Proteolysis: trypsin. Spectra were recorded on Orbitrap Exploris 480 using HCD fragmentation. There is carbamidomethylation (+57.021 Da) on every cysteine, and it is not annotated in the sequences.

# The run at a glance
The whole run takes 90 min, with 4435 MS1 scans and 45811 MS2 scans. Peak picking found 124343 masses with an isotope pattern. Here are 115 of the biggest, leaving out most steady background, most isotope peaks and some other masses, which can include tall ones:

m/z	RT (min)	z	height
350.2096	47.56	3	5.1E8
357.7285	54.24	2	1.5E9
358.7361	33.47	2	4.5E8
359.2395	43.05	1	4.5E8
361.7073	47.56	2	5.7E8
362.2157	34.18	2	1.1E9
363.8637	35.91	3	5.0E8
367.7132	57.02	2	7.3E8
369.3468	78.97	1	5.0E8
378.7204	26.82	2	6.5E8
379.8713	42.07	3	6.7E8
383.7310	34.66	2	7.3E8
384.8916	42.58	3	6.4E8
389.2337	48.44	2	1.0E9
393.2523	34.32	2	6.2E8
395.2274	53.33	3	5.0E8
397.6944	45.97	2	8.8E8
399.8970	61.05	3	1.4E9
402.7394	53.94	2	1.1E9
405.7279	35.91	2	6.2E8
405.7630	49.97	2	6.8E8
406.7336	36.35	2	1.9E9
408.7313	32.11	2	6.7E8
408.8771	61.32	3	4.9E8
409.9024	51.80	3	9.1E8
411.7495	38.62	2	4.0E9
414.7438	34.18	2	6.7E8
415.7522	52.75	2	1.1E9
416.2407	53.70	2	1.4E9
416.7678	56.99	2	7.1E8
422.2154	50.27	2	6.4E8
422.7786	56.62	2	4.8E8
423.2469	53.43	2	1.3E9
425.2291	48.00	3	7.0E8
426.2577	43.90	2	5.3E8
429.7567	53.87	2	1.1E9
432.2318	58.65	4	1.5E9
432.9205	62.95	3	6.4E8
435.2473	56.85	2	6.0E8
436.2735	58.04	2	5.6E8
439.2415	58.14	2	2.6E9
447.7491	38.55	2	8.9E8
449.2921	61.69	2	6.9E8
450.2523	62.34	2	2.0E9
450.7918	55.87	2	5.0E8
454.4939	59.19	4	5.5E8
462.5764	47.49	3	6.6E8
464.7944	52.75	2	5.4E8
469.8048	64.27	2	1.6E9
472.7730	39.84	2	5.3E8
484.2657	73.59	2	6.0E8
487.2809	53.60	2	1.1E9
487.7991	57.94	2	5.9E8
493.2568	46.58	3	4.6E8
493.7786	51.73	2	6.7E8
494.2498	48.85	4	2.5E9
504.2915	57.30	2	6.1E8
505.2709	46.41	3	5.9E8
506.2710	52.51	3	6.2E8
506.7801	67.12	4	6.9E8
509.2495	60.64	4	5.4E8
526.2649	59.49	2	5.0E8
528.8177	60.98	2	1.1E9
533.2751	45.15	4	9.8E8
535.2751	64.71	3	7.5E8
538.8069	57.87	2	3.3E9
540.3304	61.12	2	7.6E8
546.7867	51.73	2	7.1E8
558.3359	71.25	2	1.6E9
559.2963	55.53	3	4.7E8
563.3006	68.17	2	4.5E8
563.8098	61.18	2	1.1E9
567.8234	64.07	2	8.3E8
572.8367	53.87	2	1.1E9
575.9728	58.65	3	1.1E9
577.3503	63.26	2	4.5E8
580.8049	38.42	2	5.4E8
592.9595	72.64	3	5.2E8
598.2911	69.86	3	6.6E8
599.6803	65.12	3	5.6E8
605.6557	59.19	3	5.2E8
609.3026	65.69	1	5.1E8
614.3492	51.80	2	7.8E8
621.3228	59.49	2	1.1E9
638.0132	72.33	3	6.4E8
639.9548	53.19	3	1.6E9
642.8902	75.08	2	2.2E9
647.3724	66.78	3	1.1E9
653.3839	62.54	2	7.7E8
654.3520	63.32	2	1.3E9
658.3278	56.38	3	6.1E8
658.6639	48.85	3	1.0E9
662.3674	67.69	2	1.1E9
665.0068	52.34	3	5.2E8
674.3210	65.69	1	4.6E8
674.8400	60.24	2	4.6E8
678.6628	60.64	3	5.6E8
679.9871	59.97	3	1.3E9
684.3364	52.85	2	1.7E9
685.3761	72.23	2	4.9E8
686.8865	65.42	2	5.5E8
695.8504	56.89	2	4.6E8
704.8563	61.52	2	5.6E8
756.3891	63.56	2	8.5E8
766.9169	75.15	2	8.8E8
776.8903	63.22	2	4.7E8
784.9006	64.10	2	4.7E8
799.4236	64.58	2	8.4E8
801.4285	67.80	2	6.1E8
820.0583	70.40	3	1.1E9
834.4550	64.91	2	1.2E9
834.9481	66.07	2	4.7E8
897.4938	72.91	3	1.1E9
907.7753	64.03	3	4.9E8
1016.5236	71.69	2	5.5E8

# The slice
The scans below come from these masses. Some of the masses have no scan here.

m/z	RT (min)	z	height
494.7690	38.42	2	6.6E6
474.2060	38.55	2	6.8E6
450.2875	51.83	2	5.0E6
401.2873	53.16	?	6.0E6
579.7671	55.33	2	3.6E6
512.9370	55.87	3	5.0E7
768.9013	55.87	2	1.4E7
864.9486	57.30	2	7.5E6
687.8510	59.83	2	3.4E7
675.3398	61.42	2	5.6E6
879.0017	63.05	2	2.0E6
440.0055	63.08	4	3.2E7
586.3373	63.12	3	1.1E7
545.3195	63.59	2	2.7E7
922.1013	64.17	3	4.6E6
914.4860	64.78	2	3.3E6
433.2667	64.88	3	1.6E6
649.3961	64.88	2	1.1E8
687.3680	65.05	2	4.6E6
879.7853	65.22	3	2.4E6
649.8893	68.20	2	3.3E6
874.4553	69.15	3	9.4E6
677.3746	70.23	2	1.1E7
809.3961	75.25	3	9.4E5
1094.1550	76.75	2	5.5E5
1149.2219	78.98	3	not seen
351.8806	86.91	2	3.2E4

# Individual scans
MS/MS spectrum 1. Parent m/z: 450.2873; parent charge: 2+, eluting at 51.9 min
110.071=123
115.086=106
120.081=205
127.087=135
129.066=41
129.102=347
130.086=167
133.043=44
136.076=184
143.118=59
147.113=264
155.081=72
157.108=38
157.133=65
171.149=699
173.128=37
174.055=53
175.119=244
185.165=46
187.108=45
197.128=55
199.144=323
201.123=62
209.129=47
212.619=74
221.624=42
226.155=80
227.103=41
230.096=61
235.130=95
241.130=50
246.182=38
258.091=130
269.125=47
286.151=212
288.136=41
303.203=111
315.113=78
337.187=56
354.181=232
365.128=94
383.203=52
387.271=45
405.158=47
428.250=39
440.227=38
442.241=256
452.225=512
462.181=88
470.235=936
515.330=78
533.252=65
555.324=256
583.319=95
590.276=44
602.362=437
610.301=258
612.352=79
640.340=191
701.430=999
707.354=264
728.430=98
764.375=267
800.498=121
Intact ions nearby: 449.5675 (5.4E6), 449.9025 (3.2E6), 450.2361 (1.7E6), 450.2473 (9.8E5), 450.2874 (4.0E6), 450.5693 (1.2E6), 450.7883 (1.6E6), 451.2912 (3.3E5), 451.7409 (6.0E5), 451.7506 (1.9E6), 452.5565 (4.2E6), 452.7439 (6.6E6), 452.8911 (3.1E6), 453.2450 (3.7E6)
Peak annotations: 157.108 y1-H2O+ | 171.149 a2+ | 175.119 y1+ | 199.144 b2+ | 387.271 y3+ | 428.250 internal VSQL | 515.330 y4+ | 602.362 y5+ | 701.430 y6+ | 800.498 y7+
Shortlist:
  VVVSQLVR - 95%

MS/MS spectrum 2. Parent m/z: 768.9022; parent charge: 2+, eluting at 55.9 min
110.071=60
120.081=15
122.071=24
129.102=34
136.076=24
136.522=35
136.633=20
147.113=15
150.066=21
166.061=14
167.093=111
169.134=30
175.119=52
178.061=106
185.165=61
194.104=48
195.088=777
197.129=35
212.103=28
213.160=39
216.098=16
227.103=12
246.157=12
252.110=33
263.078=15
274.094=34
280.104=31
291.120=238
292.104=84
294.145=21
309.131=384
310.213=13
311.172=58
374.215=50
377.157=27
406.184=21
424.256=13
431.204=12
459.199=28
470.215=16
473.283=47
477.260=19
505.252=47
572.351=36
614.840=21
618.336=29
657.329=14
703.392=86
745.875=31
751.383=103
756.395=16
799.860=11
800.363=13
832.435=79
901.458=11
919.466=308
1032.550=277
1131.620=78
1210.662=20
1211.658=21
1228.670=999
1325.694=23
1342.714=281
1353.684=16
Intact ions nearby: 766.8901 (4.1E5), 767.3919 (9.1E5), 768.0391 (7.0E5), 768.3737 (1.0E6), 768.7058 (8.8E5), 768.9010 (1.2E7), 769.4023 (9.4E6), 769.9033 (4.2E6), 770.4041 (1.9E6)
Peak annotations: 110.071 immonium H | 167.093 a2+ | 169.134 internal PV-CO | 175.119 y1+ | 185.165 internal VL-CO | 195.088 b2+ | 197.129 internal PV | 212.103 internal NP | 213.160 internal VL | 246.157 y2+ | 252.110 internal HN | 291.120 b3-H2O+ | 292.104 b3-NH3+ | 309.131 b3+ | 310.213 internal PVL | 311.172 internal NPV | 374.215 y4+ | 406.184 b4+ | 424.256 internal NPVL | 473.283 y5+ | 477.260 a5+ | 505.252 b5+ | 572.351 y6+ | 614.840 y12++ | 618.336 b6+ | 657.329 internal PVLSEM | 703.392 y7+ | 832.435 y8+ | 901.458 y9-H2O+ | 919.466 y9+ | 1032.550 y10+ | 1131.620 y11+ | 1210.662 y12-H2O+ | 1211.658 y12-H2O+ isotope | 1228.670 y12+ | 1325.694 y13-NH3+ | 1342.714 y13+
Shortlist:
  GHNPVLSEMVVGAAR - 99%

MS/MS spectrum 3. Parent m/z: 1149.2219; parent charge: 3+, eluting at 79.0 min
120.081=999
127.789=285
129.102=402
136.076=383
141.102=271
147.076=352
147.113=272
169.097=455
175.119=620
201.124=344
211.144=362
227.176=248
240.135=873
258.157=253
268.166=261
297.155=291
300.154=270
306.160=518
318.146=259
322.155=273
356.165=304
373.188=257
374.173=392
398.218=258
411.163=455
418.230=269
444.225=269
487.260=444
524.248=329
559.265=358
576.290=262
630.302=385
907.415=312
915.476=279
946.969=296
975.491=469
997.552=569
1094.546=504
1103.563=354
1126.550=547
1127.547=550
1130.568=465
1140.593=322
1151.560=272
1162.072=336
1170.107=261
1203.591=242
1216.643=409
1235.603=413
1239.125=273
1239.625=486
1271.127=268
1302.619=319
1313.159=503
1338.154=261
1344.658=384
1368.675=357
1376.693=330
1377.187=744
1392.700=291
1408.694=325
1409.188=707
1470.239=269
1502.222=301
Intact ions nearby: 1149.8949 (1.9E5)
Peak annotations: 120.081 immonium F | 175.119 y1+ | 240.135 internal PAA | 268.166 internal VPA | 306.160 y2+ | 373.188 b4+ | 444.225 b5+ | 630.302 b6+ | 946.969 y17++ | 1094.546 y20-CH4SO++ | 1126.550 y20++ | 1162.072 y21++ | 1235.603 y22++ | 1239.125 y23-CH4SO++ | 1239.625 y23-CH4SO++ isotope | 1271.127 y23++ | 1344.658 y24++ | 1376.693 y26-CH4SO++ | 1377.187 y26-CH4SO++ isotope | 1408.694 y26++ | 1409.188 y26++ isotope
Shortlist:
  GFPAAWGAFAFAPFDMVADTLRGTVPALM[+15.9949]DMR - 45%
  GFPAAWGAFAFAPFDM[+15.9949]VADTLRGTVPALMDMR - 30%
  GFPAAWGAFAFAPFDMVADTLRGTVPALMDM[+15.9949]R - 10%

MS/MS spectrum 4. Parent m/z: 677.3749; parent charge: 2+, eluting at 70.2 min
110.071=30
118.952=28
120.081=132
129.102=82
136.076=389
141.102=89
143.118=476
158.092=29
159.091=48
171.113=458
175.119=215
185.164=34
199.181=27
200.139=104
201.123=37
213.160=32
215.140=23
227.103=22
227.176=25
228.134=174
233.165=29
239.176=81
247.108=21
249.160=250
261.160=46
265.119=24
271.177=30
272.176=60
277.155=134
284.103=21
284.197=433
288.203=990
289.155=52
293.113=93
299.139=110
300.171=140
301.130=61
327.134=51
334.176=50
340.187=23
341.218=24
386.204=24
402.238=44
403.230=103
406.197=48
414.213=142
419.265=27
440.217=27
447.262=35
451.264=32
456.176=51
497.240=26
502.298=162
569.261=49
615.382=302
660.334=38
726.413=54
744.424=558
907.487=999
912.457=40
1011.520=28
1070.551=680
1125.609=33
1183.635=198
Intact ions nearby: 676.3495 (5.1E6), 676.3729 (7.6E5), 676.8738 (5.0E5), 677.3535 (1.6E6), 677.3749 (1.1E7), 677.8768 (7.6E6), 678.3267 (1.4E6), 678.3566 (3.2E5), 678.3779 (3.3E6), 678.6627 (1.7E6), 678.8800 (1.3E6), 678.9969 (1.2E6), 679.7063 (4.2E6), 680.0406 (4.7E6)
Peak annotations: 136.076 immonium Y | 143.118 a2+ | 158.092 y1-NH3+ | 171.113 b2+ | 175.119 y1+ | 185.164 internal IV-CO | 199.181 internal IL-CO | 213.160 internal IV | 227.176 internal IL | 249.160 internal LY-CO | 265.119 internal YE-CO | 271.177 y2-NH3+ | 277.155 internal LY | 284.197 b3+ | 288.203 y2+ | 293.113 internal YE | 299.139 internal YY-CO | 327.134 internal YY | 386.204 y3-NH3+ | 403.230 y3+ | 406.197 internal YEI | 419.265 a4+ | 440.217 internal LYY | 447.262 b4+ | 456.176 internal YYE | 502.298 y4+ | 569.261 internal LYYE | 615.382 y5+ | 726.413 y6-H2O+ | 744.424 y6+ | 907.487 y7+ | 1070.551 y8+ | 1183.635 y9+
Shortlist:
  GILYYEIVDIR - 99%

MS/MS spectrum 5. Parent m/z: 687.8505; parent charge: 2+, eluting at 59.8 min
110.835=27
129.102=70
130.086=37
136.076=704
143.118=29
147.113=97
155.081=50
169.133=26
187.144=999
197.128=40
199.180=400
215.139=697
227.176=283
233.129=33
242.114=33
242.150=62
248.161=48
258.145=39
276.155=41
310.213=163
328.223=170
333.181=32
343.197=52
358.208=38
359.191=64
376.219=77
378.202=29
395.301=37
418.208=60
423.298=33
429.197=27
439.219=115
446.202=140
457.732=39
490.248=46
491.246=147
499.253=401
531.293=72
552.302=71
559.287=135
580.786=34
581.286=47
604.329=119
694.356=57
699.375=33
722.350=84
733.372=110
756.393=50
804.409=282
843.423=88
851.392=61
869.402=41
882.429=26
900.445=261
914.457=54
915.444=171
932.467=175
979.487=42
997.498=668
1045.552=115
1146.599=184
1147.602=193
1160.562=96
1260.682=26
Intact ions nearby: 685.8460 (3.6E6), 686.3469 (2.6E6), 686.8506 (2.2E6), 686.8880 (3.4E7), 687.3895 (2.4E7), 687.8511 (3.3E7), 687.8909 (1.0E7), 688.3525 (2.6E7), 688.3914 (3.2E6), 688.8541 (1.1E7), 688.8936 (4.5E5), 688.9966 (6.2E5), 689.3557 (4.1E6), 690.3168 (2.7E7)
Peak annotations: 129.102 y1-H2O+ | 130.086 y1-NH3+ | 136.076 immonium Y | 147.113 y1+ | 155.081 internal PG | 187.144 a2+ | 197.128 b2-H2O+ | 215.139 b2+ | 242.114 internal PGS | 258.145 y2-H2O+ | 276.155 y2+ | 378.202 b3+ | 439.219 y3+ | 446.202 internal PGSGF | 490.248 y9-H2O++ | 499.253 y9++ | 552.302 y4+ | 559.287 internal PGSGFI | 580.786 y10++ | 581.286 y10++ isotope | 699.375 y5+ | 756.393 y6+ | 843.423 y7+ | 882.429 y8-H2O+ | 900.445 y8+ | 979.487 y9-H2O+ | 997.498 y9+ | 1160.562 y10+
Shortlist:
  TLYPGSGFIYEK - 99%
Probable co-eluting peptide: ILTLQAELDQTK/2 at m/z 686.89, with 227.176 b2+ | 248.161 y2+ | 328.223 b3+ | 376.219 y3+ | 491.246 y4+ | 604.329 y5+ | 733.372 y6+ | 804.409 y7+ | 932.467 y8+ | 1045.552 y9+ | 1146.599 y10+

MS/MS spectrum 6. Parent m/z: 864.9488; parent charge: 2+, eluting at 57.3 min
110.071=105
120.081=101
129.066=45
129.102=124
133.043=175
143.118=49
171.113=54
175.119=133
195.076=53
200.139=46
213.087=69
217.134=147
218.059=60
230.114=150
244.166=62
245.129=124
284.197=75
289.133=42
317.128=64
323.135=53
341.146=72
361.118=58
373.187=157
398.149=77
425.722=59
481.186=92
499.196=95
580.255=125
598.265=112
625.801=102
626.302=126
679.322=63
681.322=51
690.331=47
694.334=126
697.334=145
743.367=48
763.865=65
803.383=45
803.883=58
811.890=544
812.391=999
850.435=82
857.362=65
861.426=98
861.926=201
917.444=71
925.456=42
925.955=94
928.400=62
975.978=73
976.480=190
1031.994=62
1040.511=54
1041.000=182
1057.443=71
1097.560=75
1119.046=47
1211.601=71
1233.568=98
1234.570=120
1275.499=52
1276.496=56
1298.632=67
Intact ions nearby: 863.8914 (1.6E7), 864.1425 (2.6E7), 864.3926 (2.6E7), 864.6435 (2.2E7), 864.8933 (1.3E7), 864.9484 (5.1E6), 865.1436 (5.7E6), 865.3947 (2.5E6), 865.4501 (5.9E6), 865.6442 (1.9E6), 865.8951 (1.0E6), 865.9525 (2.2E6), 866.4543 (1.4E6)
Peak annotations: 120.081 immonium F | 129.102 y1-H2O+ | 143.118 a2+ | 171.113 b2+ | 244.166 y2+ | 284.197 b3+ | 743.367 y7+ | 1097.560 y11+ | 1211.601 y13+ | 1298.632 y14+
Shortlist:
  GIIFSGGPASVNQEGAPK - 90%
Probable co-eluting peptide: EMHTVVCAECGVETQVPFQPTSDRPVYCR/4 at m/z 863.89, with 175.119 y1+ | 398.149 b3+ | 499.196 b4+ | 598.265 b5+ | 694.334 y5+ | 697.334 b6+ | 850.435 y6+ | 857.362 b7+ | 928.400 b8+ | 1057.443 b9+

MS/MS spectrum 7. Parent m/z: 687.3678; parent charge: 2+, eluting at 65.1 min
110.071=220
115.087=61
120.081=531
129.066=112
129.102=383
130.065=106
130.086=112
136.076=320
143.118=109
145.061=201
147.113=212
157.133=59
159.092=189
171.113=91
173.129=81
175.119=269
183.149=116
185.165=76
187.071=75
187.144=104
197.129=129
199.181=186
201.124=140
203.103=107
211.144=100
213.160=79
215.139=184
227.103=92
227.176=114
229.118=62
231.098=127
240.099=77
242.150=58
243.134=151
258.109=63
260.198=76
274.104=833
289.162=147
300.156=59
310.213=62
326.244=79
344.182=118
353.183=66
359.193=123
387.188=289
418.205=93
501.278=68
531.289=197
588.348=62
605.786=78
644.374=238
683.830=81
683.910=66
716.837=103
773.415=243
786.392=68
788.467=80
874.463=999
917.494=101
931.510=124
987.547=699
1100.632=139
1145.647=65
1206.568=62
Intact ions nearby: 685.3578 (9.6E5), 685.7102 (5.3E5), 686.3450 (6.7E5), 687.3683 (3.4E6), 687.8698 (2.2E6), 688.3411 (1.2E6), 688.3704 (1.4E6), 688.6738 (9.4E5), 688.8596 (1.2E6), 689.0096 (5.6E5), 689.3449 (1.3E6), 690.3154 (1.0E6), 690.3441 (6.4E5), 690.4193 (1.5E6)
Peak annotations: 145.061 b2+ | 175.119 y1+ | 187.071 internal GE | 187.144 internal IT-CO | 197.129 internal IT-H2O | 199.181 internal II-CO | 203.103 internal TE-CO | 215.139 internal IT | 227.176 internal II | 231.098 internal TE | 243.134 internal EI | 274.104 b3+ | 289.162 y2+ | 300.156 internal GEI | 344.182 internal ITE | 359.193 a4+ | 387.188 b4+ | 418.205 y3+ | 531.289 y4+ | 644.374 y5+ | 773.415 y6+ | 874.463 y7+ | 987.547 y8+ | 1100.632 y9+
Shortlist:
  SGEIITEIIENR - 99%

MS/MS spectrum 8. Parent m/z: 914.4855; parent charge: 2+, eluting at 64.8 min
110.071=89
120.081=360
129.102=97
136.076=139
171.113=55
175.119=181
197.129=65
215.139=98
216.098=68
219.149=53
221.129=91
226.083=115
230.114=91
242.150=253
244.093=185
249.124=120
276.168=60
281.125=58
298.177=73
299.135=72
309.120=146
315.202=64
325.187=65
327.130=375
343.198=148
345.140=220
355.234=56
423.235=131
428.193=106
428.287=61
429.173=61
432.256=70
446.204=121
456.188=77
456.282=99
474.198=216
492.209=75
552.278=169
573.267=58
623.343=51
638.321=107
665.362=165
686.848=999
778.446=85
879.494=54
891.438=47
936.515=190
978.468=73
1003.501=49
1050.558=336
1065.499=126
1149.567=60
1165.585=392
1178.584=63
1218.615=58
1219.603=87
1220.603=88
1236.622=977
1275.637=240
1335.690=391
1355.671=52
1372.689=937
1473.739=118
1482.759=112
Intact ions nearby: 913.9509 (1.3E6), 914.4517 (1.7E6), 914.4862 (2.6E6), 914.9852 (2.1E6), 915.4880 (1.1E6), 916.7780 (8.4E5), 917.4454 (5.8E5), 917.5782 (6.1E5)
Peak annotations: 175.119 y1+ | 242.150 b3+ | 276.168 y2+ | 298.177 internal PLS | 355.234 b4+ | 428.287 a5+ | 432.256 y4+ | 456.282 b5+ | 638.321 y12++ | 686.848 y13++ | 891.438 y8+ | 978.468 y9+ | 1065.499 y10+ | 1178.584 y11+ | 1275.637 y12+ | 1355.671 y13-NH3+ | 1372.689 y13+ | 1473.739 y14+
Shortlist:
  GALLTPPLSSGCLEGVTR - 99%

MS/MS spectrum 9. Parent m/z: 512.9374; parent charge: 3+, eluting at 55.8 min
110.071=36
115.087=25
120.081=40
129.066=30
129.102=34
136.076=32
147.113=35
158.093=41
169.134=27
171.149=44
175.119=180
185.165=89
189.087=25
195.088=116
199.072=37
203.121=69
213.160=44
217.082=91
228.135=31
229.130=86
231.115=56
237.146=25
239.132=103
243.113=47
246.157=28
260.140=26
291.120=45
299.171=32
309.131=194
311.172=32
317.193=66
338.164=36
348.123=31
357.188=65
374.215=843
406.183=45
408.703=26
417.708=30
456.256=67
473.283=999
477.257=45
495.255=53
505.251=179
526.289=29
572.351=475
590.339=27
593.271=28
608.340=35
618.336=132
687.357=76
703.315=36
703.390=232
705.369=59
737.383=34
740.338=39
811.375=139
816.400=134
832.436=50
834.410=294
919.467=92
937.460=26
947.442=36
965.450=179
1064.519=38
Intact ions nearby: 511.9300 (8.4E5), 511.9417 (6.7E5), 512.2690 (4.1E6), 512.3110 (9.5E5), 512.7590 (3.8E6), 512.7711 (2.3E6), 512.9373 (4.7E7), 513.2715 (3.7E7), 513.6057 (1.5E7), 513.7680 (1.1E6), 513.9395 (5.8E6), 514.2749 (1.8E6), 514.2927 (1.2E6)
The same neutral mass as scan 2, in a different charge state and at about the same time. The peaks in common include that scan's y1+, y2+, y4+, y5+, y6+, y7+, y8+ and y9+.
Peak annotations: 110.071 immonium H | 129.066 internal GA | 158.093 y1-NH3+ | 175.119 y1+ | 185.165 internal VL-CO | 189.087 internal SE-CO | 195.088 b2+ | 199.072 internal SE-H2O | 203.121 internal MV-CO | 213.160 internal VL | 217.082 internal SE | 228.135 internal VGA | 229.130 y2-NH3+ | 231.115 internal MV | 237.146 y5++ | 246.157 y2+ | 291.120 b3-H2O+ | 299.171 internal VGAA | 309.131 b3+ | 311.172 internal NPV | 317.193 y3+ | 348.123 internal SEM | 357.188 y4-NH3+ | 374.215 y4+ | 406.183 b4+ | 408.703 b8-H2O++ | 417.708 b8++ | 456.256 y5-NH3+ | 473.283 y5+ | 477.257 a5+ | 505.251 b5+ | 526.289 internal PVLSE | 572.351 y6+ | 590.339 a6+ | 618.336 b6+ | 687.357 b7-H2O+ | 703.390 y7+ | 705.369 b7+ | 816.400 b8-H2O+ | 832.436 y8+ | 834.410 b8+ | 919.467 y9+ | 937.460 a9+ | 947.442 b9-H2O+ | 965.450 b9+ | 1064.519 b10+
Shortlist:
  GHNPVLSEMVVGAAR - 99%

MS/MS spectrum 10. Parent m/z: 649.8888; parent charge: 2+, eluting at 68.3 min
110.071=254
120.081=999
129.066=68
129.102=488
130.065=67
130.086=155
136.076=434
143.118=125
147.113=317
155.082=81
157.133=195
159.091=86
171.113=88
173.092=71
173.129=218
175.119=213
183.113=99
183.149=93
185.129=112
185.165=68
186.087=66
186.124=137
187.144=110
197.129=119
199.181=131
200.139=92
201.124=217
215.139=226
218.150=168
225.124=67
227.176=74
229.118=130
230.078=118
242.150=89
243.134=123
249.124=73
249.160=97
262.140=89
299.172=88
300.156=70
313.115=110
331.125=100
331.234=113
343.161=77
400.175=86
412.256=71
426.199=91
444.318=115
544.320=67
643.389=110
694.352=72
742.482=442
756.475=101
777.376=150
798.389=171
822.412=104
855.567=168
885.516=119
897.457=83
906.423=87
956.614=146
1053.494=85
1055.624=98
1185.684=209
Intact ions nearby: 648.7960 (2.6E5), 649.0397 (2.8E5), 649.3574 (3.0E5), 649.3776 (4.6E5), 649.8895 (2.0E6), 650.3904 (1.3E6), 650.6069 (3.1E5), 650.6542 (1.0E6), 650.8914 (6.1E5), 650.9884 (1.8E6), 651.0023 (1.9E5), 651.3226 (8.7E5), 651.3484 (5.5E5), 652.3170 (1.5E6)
Peak annotations: 129.102 y1-H2O+ | 130.086 y1-NH3+ | 147.113 y1+ | 200.139 y2-H2O+ | 201.124 a2+ | 218.150 y2+ | 229.118 b2+ | 299.172 internal LGQ | 313.115 internal N[+0.9840]NT-H2O | 331.125 internal N[+0.9840]NT | 331.234 y3+ | 343.161 b3+ | 412.256 internal LGQI | 426.199 b4-H2O+ | 444.318 y4+ | 742.482 y7+ | 855.567 y8+ | 956.614 y9+ | 1185.684 y11+
Shortlist:
  IN[+0.9840]NTLGQILLAK - 99%

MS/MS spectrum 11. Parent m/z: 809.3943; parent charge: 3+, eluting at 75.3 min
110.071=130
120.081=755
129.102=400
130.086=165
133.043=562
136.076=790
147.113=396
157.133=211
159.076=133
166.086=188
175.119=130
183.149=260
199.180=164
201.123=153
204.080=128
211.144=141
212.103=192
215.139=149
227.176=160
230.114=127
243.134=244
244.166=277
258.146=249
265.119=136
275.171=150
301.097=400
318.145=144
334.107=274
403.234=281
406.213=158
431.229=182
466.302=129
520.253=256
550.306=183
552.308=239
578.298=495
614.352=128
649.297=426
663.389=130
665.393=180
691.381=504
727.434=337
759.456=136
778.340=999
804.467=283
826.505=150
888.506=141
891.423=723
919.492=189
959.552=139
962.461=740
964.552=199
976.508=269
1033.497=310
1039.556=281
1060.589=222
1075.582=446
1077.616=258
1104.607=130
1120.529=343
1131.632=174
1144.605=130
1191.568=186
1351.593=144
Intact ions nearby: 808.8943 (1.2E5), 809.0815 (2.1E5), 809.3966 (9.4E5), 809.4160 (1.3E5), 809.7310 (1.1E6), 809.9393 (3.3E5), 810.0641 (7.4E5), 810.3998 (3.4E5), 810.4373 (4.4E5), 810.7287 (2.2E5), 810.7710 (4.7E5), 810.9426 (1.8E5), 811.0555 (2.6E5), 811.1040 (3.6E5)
Peak annotations: 120.081 immonium F | 129.102 y1-H2O+ | 130.086 y1-NH3+ | 133.043 immonium C(cam) | 136.076 immonium Y | 147.113 y1+ | 159.076 internal AS | 183.149 internal PL-CO | 199.180 internal IL-CO | 211.144 internal PL | 212.103 internal ASA-H2O | 215.139 internal IE-CO | 227.176 internal IL | 230.114 internal ASA | 243.134 internal IE | 258.146 y2-NH3+ | 275.171 y2+ | 318.145 b3+ | 403.234 a4+ | 406.213 y3+ | 431.229 b4+ | 520.253 y4+ | 550.306 a5+ | 578.298 b5+ | 649.297 y5+ | 663.389 a6+ | 691.381 b6+ | 778.340 y6+ | 804.467 b7+ | 891.423 y7+ | 919.492 b8+ | 962.461 y8+ | 976.508 b9+ | 1033.497 y9+ | 1075.582 b10+ | 1120.529 y10+ | 1191.568 y11+ | 1351.593 y12+
Shortlist:
  YGPLFILDGVCASAAIEENMQK - 99%

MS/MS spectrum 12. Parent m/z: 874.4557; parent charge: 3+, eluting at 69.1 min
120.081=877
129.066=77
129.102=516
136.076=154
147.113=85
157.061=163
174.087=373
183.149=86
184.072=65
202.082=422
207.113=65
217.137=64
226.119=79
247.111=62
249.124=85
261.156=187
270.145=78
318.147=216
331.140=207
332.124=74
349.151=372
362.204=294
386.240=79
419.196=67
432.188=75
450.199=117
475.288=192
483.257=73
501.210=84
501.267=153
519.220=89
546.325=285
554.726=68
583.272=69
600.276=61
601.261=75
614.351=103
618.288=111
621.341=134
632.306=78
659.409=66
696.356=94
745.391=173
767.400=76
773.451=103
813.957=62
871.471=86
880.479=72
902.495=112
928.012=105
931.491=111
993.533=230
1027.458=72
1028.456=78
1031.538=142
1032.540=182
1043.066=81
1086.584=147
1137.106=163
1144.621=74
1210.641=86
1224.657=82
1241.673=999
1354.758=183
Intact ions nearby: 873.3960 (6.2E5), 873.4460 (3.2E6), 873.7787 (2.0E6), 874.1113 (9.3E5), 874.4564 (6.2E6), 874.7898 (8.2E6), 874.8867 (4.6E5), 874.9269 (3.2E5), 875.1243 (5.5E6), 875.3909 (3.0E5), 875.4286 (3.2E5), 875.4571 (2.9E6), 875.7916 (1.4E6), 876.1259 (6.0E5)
Peak annotations: 120.081 immonium F | 129.102 y1-H2O+ | 147.113 y1+ | 174.087 a2+ | 184.072 b2-H2O+ | 202.082 b2+ | 249.124 internal FT | 261.156 y2+ | 318.147 internal SVM | 331.140 b3-H2O+ | 332.124 b3-NH3+ | 349.151 b3+ | 362.204 y3+ | 386.240 internal GSKL | 419.196 internal TSVM | 432.188 b4-H2O+ | 450.199 b4+ | 475.288 y4+ | 519.220 b5-H2O+ | 546.325 y5+ | 583.272 internal PLEEN | 618.288 b6-H2O+ | 621.341 y11++ | 659.409 y6+ | 696.356 internal PLEENI | 773.451 y7+ | 813.957 y15++ | 871.471 y16++ | 902.495 y8+ | 928.012 y17++ | 993.533 y18++ | 1031.538 y9+ | 1032.540 y9+ isotope | 1043.066 y19++ | 1086.584 y20++ | 1137.106 y21++ | 1144.621 y10+ | 1210.641 y22++ | 1224.657 y11-NH3+ | 1241.673 y11+ | 1354.758 y12+
Shortlist:
  NSFTSVMIDGSKLPLEENIALTNK - 99%

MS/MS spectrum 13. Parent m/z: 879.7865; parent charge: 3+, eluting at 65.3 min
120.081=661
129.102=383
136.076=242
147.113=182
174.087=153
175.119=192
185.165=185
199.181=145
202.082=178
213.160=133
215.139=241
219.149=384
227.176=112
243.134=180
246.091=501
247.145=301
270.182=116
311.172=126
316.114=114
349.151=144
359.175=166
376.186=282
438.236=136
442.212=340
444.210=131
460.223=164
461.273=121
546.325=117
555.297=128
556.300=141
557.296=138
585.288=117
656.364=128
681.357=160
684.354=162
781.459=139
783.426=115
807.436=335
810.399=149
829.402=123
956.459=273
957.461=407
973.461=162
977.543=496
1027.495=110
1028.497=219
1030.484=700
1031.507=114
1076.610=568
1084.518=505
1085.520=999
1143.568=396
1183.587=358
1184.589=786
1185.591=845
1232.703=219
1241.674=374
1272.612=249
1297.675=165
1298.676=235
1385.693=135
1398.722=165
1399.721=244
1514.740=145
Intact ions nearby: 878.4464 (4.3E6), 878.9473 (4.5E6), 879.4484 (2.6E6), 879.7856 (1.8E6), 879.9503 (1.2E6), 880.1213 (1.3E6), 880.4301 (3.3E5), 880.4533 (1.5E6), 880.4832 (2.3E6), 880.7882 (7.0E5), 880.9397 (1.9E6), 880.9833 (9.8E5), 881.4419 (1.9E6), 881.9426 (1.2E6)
Compared with scan 12, the neutral mass is about 15.99 Da heavier. Recurring here: that scan's b2+, b3+, y1+, y5+ and y11+.
Peak annotations: 120.081 immonium F | 129.102 y1-H2O+ | 147.113 y1+ | 174.087 a2+ | 202.082 b2+ | 349.151 b3+ | 546.325 y5+ | 1241.674 y11+
Shortlist:
  NSFTSVM[+15.9949]IDGSKLPLEENIALTNK - 60%
  something unlisted - 40%
Probable co-eluting peptide: ILAEEGAVVAGGLAAYAGK/2 at m/z 880.48, with 227.176 b2+ | 438.236 y4+ | 556.300 b5+ | 684.354 b7+ | 783.426 b8+ | 807.436 y9+ | 977.543 y11+ | 1076.610 y12+

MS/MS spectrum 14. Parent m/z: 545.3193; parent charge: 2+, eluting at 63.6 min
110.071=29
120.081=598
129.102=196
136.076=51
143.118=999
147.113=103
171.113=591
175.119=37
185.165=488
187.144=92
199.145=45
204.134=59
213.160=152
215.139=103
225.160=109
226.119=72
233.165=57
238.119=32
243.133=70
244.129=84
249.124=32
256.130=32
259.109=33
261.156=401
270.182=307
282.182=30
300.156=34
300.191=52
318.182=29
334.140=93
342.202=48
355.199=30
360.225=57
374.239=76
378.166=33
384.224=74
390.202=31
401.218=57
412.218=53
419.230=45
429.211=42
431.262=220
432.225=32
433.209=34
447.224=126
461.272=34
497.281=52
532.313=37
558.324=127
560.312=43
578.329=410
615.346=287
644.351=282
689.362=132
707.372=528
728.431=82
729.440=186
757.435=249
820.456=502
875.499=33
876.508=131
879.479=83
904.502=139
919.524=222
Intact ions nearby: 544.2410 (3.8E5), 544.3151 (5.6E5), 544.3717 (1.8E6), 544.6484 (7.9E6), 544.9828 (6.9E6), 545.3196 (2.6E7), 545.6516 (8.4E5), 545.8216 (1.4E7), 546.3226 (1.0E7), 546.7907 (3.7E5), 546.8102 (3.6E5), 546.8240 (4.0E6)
Peak annotations: 120.081 immonium F | 129.102 y1-H2O+ | 143.118 a2+ | 147.113 y1+ | 171.113 b2+ | 185.165 internal IV-CO | 213.160 internal IV | 215.139 internal IE-CO | 243.133 internal IE | 244.129 y2-NH3+ | 261.156 y2+ | 270.182 b3+ | 318.182 internal FGI | 334.140 internal EFG | 342.202 internal VIE | 374.239 y3+ | 390.202 internal IEF | 431.262 y4+ | 432.225 internal FGIN | 447.224 internal IEFG | 578.329 y5+ | 689.362 y6-H2O+ | 707.372 y6+ | 820.456 y7+ | 919.524 y8+
Shortlist:
  GIVIEFGINK - 99%

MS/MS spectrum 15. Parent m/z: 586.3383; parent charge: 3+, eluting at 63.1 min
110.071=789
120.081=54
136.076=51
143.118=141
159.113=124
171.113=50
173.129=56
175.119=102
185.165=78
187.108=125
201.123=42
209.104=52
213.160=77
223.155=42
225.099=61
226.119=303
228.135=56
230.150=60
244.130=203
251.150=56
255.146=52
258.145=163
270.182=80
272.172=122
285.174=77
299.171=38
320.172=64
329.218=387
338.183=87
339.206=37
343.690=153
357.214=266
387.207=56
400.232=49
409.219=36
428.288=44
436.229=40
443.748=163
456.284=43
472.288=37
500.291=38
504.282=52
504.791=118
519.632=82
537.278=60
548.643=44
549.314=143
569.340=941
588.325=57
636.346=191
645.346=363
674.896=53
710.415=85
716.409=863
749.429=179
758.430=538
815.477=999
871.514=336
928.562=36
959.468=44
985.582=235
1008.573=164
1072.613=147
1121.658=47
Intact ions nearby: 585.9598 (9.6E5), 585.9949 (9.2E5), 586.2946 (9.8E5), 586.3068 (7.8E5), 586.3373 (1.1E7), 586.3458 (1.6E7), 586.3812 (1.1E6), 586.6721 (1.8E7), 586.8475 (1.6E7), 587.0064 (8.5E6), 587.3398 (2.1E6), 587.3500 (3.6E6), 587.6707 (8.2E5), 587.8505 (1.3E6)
Peak annotations: 110.071 immonium H | 173.129 a2+ | 175.119 y1+ | 201.123 b2+ | 228.135 internal GAV | 299.171 internal AGAV | 320.172 b3-H2O+ | 338.183 b3+ | 409.219 b4+ | 443.748 b9++ | 500.291 b10++ | 504.791 y8++ | 519.632 y14+++ | 537.278 b6+ | 548.643 y15+++ | 588.325 y4+ | 636.346 b7+ | 645.346 y5+ | 674.896 y12++ | 710.415 y13++ | 749.429 b8+ | 758.430 y6+ | 871.514 y7+ | 1008.573 y8+ | 1121.658 y9+
Shortlist:
  LSHAGAVIHLLGWVQR - 99%

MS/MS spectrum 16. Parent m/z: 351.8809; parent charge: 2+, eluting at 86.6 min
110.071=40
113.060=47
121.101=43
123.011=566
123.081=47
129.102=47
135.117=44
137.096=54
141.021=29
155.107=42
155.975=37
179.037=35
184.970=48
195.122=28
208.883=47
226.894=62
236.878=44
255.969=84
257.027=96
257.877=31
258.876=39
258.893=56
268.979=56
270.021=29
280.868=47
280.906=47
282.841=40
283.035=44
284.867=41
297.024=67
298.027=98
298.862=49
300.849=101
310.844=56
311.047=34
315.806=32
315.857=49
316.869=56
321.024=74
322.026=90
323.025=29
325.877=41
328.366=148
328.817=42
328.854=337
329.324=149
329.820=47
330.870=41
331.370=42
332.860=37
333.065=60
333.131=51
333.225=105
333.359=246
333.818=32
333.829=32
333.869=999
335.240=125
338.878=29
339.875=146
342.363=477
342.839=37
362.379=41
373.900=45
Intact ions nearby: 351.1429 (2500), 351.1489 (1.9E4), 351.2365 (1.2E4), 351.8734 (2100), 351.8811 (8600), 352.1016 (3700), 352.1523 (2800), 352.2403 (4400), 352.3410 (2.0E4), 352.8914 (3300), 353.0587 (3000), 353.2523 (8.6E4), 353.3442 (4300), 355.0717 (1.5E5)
Peak annotations: no assignments
Shortlist: unidentified

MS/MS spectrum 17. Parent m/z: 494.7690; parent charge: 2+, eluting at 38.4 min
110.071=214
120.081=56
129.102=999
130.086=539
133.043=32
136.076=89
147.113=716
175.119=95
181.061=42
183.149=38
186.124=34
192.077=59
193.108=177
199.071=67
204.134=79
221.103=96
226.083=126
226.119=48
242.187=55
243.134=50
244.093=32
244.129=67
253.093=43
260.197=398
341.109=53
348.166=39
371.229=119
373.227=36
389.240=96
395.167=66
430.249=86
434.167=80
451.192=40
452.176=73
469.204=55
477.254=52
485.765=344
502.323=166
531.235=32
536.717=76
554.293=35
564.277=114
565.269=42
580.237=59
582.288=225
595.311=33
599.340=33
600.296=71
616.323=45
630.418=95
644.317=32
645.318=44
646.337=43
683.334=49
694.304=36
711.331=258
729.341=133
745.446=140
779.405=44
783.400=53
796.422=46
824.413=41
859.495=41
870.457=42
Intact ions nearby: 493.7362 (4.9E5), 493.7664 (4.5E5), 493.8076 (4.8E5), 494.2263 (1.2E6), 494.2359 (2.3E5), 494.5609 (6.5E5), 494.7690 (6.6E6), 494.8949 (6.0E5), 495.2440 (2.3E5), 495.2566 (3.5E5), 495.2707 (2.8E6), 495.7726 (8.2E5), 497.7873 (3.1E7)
Peak annotations: 129.102 y1-H2O+ | 130.086 y1-NH3+ | 147.113 y1+ | 226.083 b2-H2O+ | 242.187 y2-H2O+ | 243.134 internal LE | 244.093 b2+ | 244.129 internal DK | 260.197 y2+ | 341.109 b3-H2O+ | 371.229 y3-H2O+ | 373.227 y6++ | 389.240 y3+ | 430.249 y7++ | 469.204 b4-H2O+ | 485.765 p-H2O++ | 502.323 y4+ | 582.288 b5-H2O+ | 600.296 b5+ | 630.418 y5+ | 711.331 b6-H2O+ | 729.341 b6+ | 745.446 y6+ | 824.413 b7-H2O+ | 859.495 y7+
Shortlist:
  ENDKLEIK - 99%

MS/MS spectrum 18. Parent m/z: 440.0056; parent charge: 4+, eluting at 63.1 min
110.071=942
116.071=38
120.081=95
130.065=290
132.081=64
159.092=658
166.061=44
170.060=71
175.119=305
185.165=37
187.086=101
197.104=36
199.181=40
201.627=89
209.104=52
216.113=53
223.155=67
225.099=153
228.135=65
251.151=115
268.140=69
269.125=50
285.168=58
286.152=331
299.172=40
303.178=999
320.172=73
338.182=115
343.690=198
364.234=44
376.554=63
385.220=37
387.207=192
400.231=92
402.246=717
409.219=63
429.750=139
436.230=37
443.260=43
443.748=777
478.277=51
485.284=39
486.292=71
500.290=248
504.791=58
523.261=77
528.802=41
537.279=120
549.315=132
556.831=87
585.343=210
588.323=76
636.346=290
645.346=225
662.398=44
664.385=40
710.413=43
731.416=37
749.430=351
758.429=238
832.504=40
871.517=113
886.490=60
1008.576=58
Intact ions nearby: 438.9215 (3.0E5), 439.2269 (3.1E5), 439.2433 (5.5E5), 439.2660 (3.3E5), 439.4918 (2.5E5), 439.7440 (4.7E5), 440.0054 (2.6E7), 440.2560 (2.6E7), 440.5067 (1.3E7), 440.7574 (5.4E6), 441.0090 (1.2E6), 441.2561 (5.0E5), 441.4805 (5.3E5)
The same neutral mass as scan 15, at another charge and at about the same time. Shared peaks include scan 15's y1+, y4+, y5+, y6+, y7+, y8+, y8++ and y13++.
Peak annotations: 110.071 immonium H | 159.092 immonium W | 175.119 y1+ | 197.104 internal SH-CO | 201.627 y3++ | 209.104 internal HA | 223.155 internal IH-CO | 225.099 internal SH | 228.135 internal VQ | 251.151 internal IH | 285.168 y2-H2O+ | 286.152 y2-NH3+ | 299.172 internal AGAV | 303.178 y2+ | 320.172 b3-H2O+ | 338.182 b3+ | 364.234 internal IHL | 385.220 y3-NH3+ | 402.246 y3+ | 409.219 b4+ | 443.748 b9++ | 500.290 b10++ | 504.791 y8++ | 537.279 b6+ | 556.831 b11++ | 585.343 b12++ | 588.323 y4+ | 636.346 b7+ | 645.346 y5+ | 710.413 y13++ | 731.416 b8-H2O+ | 749.430 b8+ | 758.429 y6+ | 871.517 y7+ | 886.490 b9+ | 1008.576 y8+
Shortlist:
  LSHAGAVIHLLGWVQR - 99%

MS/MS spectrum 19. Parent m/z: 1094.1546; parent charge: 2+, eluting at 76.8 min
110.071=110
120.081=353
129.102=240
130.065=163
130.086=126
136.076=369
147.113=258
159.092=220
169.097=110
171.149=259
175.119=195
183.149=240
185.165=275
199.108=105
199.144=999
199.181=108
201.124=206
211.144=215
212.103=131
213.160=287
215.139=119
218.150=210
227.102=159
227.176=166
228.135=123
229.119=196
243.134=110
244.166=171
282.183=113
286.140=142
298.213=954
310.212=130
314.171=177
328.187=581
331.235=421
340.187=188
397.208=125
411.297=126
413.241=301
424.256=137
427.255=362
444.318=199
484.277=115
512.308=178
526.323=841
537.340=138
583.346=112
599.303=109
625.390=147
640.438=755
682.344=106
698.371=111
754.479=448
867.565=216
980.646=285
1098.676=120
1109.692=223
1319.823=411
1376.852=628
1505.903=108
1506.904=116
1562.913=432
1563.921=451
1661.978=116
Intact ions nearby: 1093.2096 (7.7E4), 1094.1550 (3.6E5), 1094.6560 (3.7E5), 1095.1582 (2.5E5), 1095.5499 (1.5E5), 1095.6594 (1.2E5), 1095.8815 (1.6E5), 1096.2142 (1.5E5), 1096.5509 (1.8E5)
Peak annotations: 129.102 y1-H2O+ | 130.086 y1-NH3+ | 147.113 y1+ | 171.149 a2+ | 183.149 internal PL-CO | 185.165 internal VI-CO | 199.144 b2+ | 199.181 internal LI-CO | 201.124 y2-NH3+ | 211.144 internal PL | 212.103 internal NP | 213.160 internal VI | 215.139 internal LE-CO | 218.150 y2+ | 227.176 internal LI | 228.135 internal IN | 229.119 internal ID | 243.134 internal LE | 286.140 internal VGE | 298.213 b3+ | 310.212 internal PVI | 328.187 internal VID | 331.235 y3+ | 340.187 internal PLE | 397.208 internal EGPL | 411.297 b4+ | 424.256 internal INPV | 427.255 internal VVID | 444.318 y4+ | 526.323 b5+ | 625.390 b6+ | 640.438 y6+ | 754.479 y7+ | 867.565 y8+ | 980.646 y9+ | 1109.692 y10+ | 1319.823 y12+ | 1376.852 y13+ | 1505.903 y14+ | 1506.904 y14+ isotope | 1562.913 y15+ | 1563.921 y15+ isotope | 1661.978 y16+
Shortlist:
  VVVIDVGEGPLELINPVIIAK - 50%
  VVVIDVGEGPIELINPVIIAK - 50%

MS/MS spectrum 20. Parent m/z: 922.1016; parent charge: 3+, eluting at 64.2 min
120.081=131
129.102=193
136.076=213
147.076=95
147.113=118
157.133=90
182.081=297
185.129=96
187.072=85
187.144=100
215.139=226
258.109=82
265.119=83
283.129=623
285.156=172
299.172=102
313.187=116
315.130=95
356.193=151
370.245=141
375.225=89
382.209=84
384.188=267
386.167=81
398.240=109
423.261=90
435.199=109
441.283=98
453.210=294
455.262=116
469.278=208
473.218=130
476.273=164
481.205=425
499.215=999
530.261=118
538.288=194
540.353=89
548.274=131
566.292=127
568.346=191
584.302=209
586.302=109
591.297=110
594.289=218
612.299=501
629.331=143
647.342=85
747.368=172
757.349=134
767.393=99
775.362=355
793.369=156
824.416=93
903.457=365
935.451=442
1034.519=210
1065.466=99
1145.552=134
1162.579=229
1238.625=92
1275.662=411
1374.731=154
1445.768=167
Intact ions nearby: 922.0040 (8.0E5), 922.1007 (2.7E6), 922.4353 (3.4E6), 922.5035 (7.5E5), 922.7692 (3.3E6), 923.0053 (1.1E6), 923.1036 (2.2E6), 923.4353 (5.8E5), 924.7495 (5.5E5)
Peak annotations: 120.081 immonium F | 136.076 immonium Y | 157.133 a2+ | 182.081 y1+ | 185.129 b2+ | 265.119 y2-H2O+ | 283.129 y2+ | 313.187 b3+ | 473.218 b4+ | 586.302 b5+
Shortlist:
  IAQCLFTDNQGEEHQVAGEQIITY - 90%

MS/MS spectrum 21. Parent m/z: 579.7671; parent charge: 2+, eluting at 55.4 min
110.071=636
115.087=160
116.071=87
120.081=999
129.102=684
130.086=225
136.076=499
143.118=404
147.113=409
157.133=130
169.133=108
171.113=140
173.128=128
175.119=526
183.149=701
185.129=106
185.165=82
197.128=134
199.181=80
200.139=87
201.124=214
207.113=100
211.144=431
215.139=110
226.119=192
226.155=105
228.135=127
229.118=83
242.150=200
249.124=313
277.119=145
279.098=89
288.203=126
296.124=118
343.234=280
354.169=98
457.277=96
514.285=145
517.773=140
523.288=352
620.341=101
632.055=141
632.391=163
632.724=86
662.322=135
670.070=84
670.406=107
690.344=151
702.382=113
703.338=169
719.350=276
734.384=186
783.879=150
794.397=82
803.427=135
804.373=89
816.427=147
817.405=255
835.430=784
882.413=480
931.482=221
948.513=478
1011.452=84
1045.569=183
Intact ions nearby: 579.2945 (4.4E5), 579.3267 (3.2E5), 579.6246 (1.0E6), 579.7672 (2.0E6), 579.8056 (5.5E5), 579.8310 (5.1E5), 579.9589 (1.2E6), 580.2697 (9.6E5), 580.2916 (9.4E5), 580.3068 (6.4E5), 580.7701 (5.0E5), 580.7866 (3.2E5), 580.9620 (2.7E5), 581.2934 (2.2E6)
Peak annotations: 120.081 immonium F | 136.076 immonium Y | 175.119 y1+ | 249.124 a2+ | 277.119 b2+ | 662.322 y5+ | 719.350 y6+ | 882.413 y7+ | 1011.452 y8+
Shortlist:
  FEYGMNLER - 98%

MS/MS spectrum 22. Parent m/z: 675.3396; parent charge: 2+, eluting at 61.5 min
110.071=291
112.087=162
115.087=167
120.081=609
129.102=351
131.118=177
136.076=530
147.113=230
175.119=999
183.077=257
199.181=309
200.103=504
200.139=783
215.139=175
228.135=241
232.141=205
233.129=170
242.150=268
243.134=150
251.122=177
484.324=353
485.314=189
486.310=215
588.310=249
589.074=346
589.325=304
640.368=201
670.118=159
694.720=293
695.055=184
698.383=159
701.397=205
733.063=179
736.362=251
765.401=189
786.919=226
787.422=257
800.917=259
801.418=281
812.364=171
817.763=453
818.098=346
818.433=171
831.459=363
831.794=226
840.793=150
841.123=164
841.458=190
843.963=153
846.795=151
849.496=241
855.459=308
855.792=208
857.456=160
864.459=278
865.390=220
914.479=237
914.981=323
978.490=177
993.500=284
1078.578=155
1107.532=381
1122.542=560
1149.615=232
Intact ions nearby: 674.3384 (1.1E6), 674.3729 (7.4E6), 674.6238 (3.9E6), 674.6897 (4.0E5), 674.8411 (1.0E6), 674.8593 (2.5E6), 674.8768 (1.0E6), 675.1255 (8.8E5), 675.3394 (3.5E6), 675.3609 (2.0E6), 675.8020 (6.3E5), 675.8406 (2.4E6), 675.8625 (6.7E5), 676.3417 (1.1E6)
Peak annotations: 112.087 immonium R-NH3 | 136.076 immonium Y | 175.119 y1+ | 200.139 a2+ | 228.135 b2+ | 232.141 y2+ | 588.310 y5+ | 701.397 y6+ | 864.459 y7+ | 993.500 y8+ | 1122.542 y9+
Shortlist:
  NIEEYLLQDGR - 99%

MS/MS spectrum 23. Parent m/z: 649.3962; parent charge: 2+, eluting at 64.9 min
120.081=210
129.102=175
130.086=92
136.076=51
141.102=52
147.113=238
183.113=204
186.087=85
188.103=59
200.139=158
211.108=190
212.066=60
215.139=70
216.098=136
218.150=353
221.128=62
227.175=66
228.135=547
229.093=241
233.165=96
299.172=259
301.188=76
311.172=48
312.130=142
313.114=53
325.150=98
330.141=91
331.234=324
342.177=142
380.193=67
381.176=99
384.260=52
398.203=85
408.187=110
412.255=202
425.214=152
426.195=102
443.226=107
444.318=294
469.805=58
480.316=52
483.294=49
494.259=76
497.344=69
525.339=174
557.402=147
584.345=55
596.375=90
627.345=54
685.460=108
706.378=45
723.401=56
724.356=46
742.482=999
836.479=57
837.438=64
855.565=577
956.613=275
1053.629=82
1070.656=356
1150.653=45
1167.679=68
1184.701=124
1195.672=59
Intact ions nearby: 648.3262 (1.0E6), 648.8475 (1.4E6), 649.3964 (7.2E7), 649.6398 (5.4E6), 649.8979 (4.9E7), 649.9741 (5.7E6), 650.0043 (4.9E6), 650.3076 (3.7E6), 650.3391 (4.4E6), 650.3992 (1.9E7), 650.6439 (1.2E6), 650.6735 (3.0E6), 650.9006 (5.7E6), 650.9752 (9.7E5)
Against scan 10, the neutral mass is about 0.99 Da lighter. Recurring here: scan 10's y1+, y2+, y3+, y4+, y7+, y8+ and y9+. Shifted by that mass: that scan's b2+ to 228.135, b3+ to 342.177, y11+ to 1184.701.
Peak annotations: 129.102 y1-H2O+ | 130.086 y1-NH3+ | 147.113 y1+ | 186.087 internal GQ | 188.103 internal NT-CO | 200.139 a2+ | 211.108 b2-NH3+ | 215.139 internal TL | 216.098 internal NT | 218.150 y2+ | 227.175 internal IL | 228.135 b2+ | 229.093 internal NN | 299.172 internal LGQ | 312.130 internal NNT-H2O | 325.150 b3-NH3+ | 330.141 internal NNT | 331.234 y3+ | 342.177 b3+ | 412.255 internal LGQI | 425.214 b4-H2O+ | 426.195 b4-NH3+ | 443.226 b4+ | 444.318 y4+ | 469.805 y9-H2O++ | 557.402 y5+ | 584.345 y11-NH3++ | 685.460 y6+ | 724.356 b7-NH3+ | 742.482 y7+ | 837.438 b8-NH3+ | 855.565 y8+ | 956.613 y9+ | 1053.629 y10-NH3+ | 1070.656 y10+ | 1167.679 y11-NH3+ | 1184.701 y11+
Shortlist:
  INNTLGQILLAK - 99%

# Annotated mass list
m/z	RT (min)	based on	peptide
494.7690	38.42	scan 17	ENDKLEIK
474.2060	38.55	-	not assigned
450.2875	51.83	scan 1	VVVSQLVR
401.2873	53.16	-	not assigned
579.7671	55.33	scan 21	FEYGMNLER
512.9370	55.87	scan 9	GHNPVLSEMVVGAAR
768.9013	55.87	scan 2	GHNPVLSEMVVGAAR
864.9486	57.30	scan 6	GIIFSGGPASVNQEGAPK
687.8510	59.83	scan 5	TLYPGSGFIYEK
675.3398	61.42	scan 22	NIEEYLLQDGR
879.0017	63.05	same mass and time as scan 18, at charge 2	LSHAGAVIHLLGWVQR
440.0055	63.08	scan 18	LSHAGAVIHLLGWVQR
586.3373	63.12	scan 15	LSHAGAVIHLLGWVQR
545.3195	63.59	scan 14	GIVIEFGINK
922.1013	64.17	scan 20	IAQCLFTDNQGEEHQVAGEQIITY
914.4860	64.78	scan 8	GALLTPPLSSGCLEGVTR
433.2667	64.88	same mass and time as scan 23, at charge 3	INNTLGQILLAK
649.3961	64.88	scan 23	INNTLGQILLAK
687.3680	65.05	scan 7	SGEIITEIIENR
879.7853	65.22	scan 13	NSFTSVM[+15.9949]IDGSKLPLEENIALTNK (uncertain)
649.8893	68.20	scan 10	IN[+0.9840]NTLGQILLAK
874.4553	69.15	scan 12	NSFTSVMIDGSKLPLEENIALTNK
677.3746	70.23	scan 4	GILYYEIVDIR
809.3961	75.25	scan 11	YGPLFILDGVCASAAIEENMQK
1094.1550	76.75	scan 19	VVVIDVGEGPLELINPVIIAK (I or L uncertain)
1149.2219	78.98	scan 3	GFPAAWGAFAFAPFDMVADTLRGTVPALM[+15.9949]DMR (site uncertain)
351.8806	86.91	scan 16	not assigned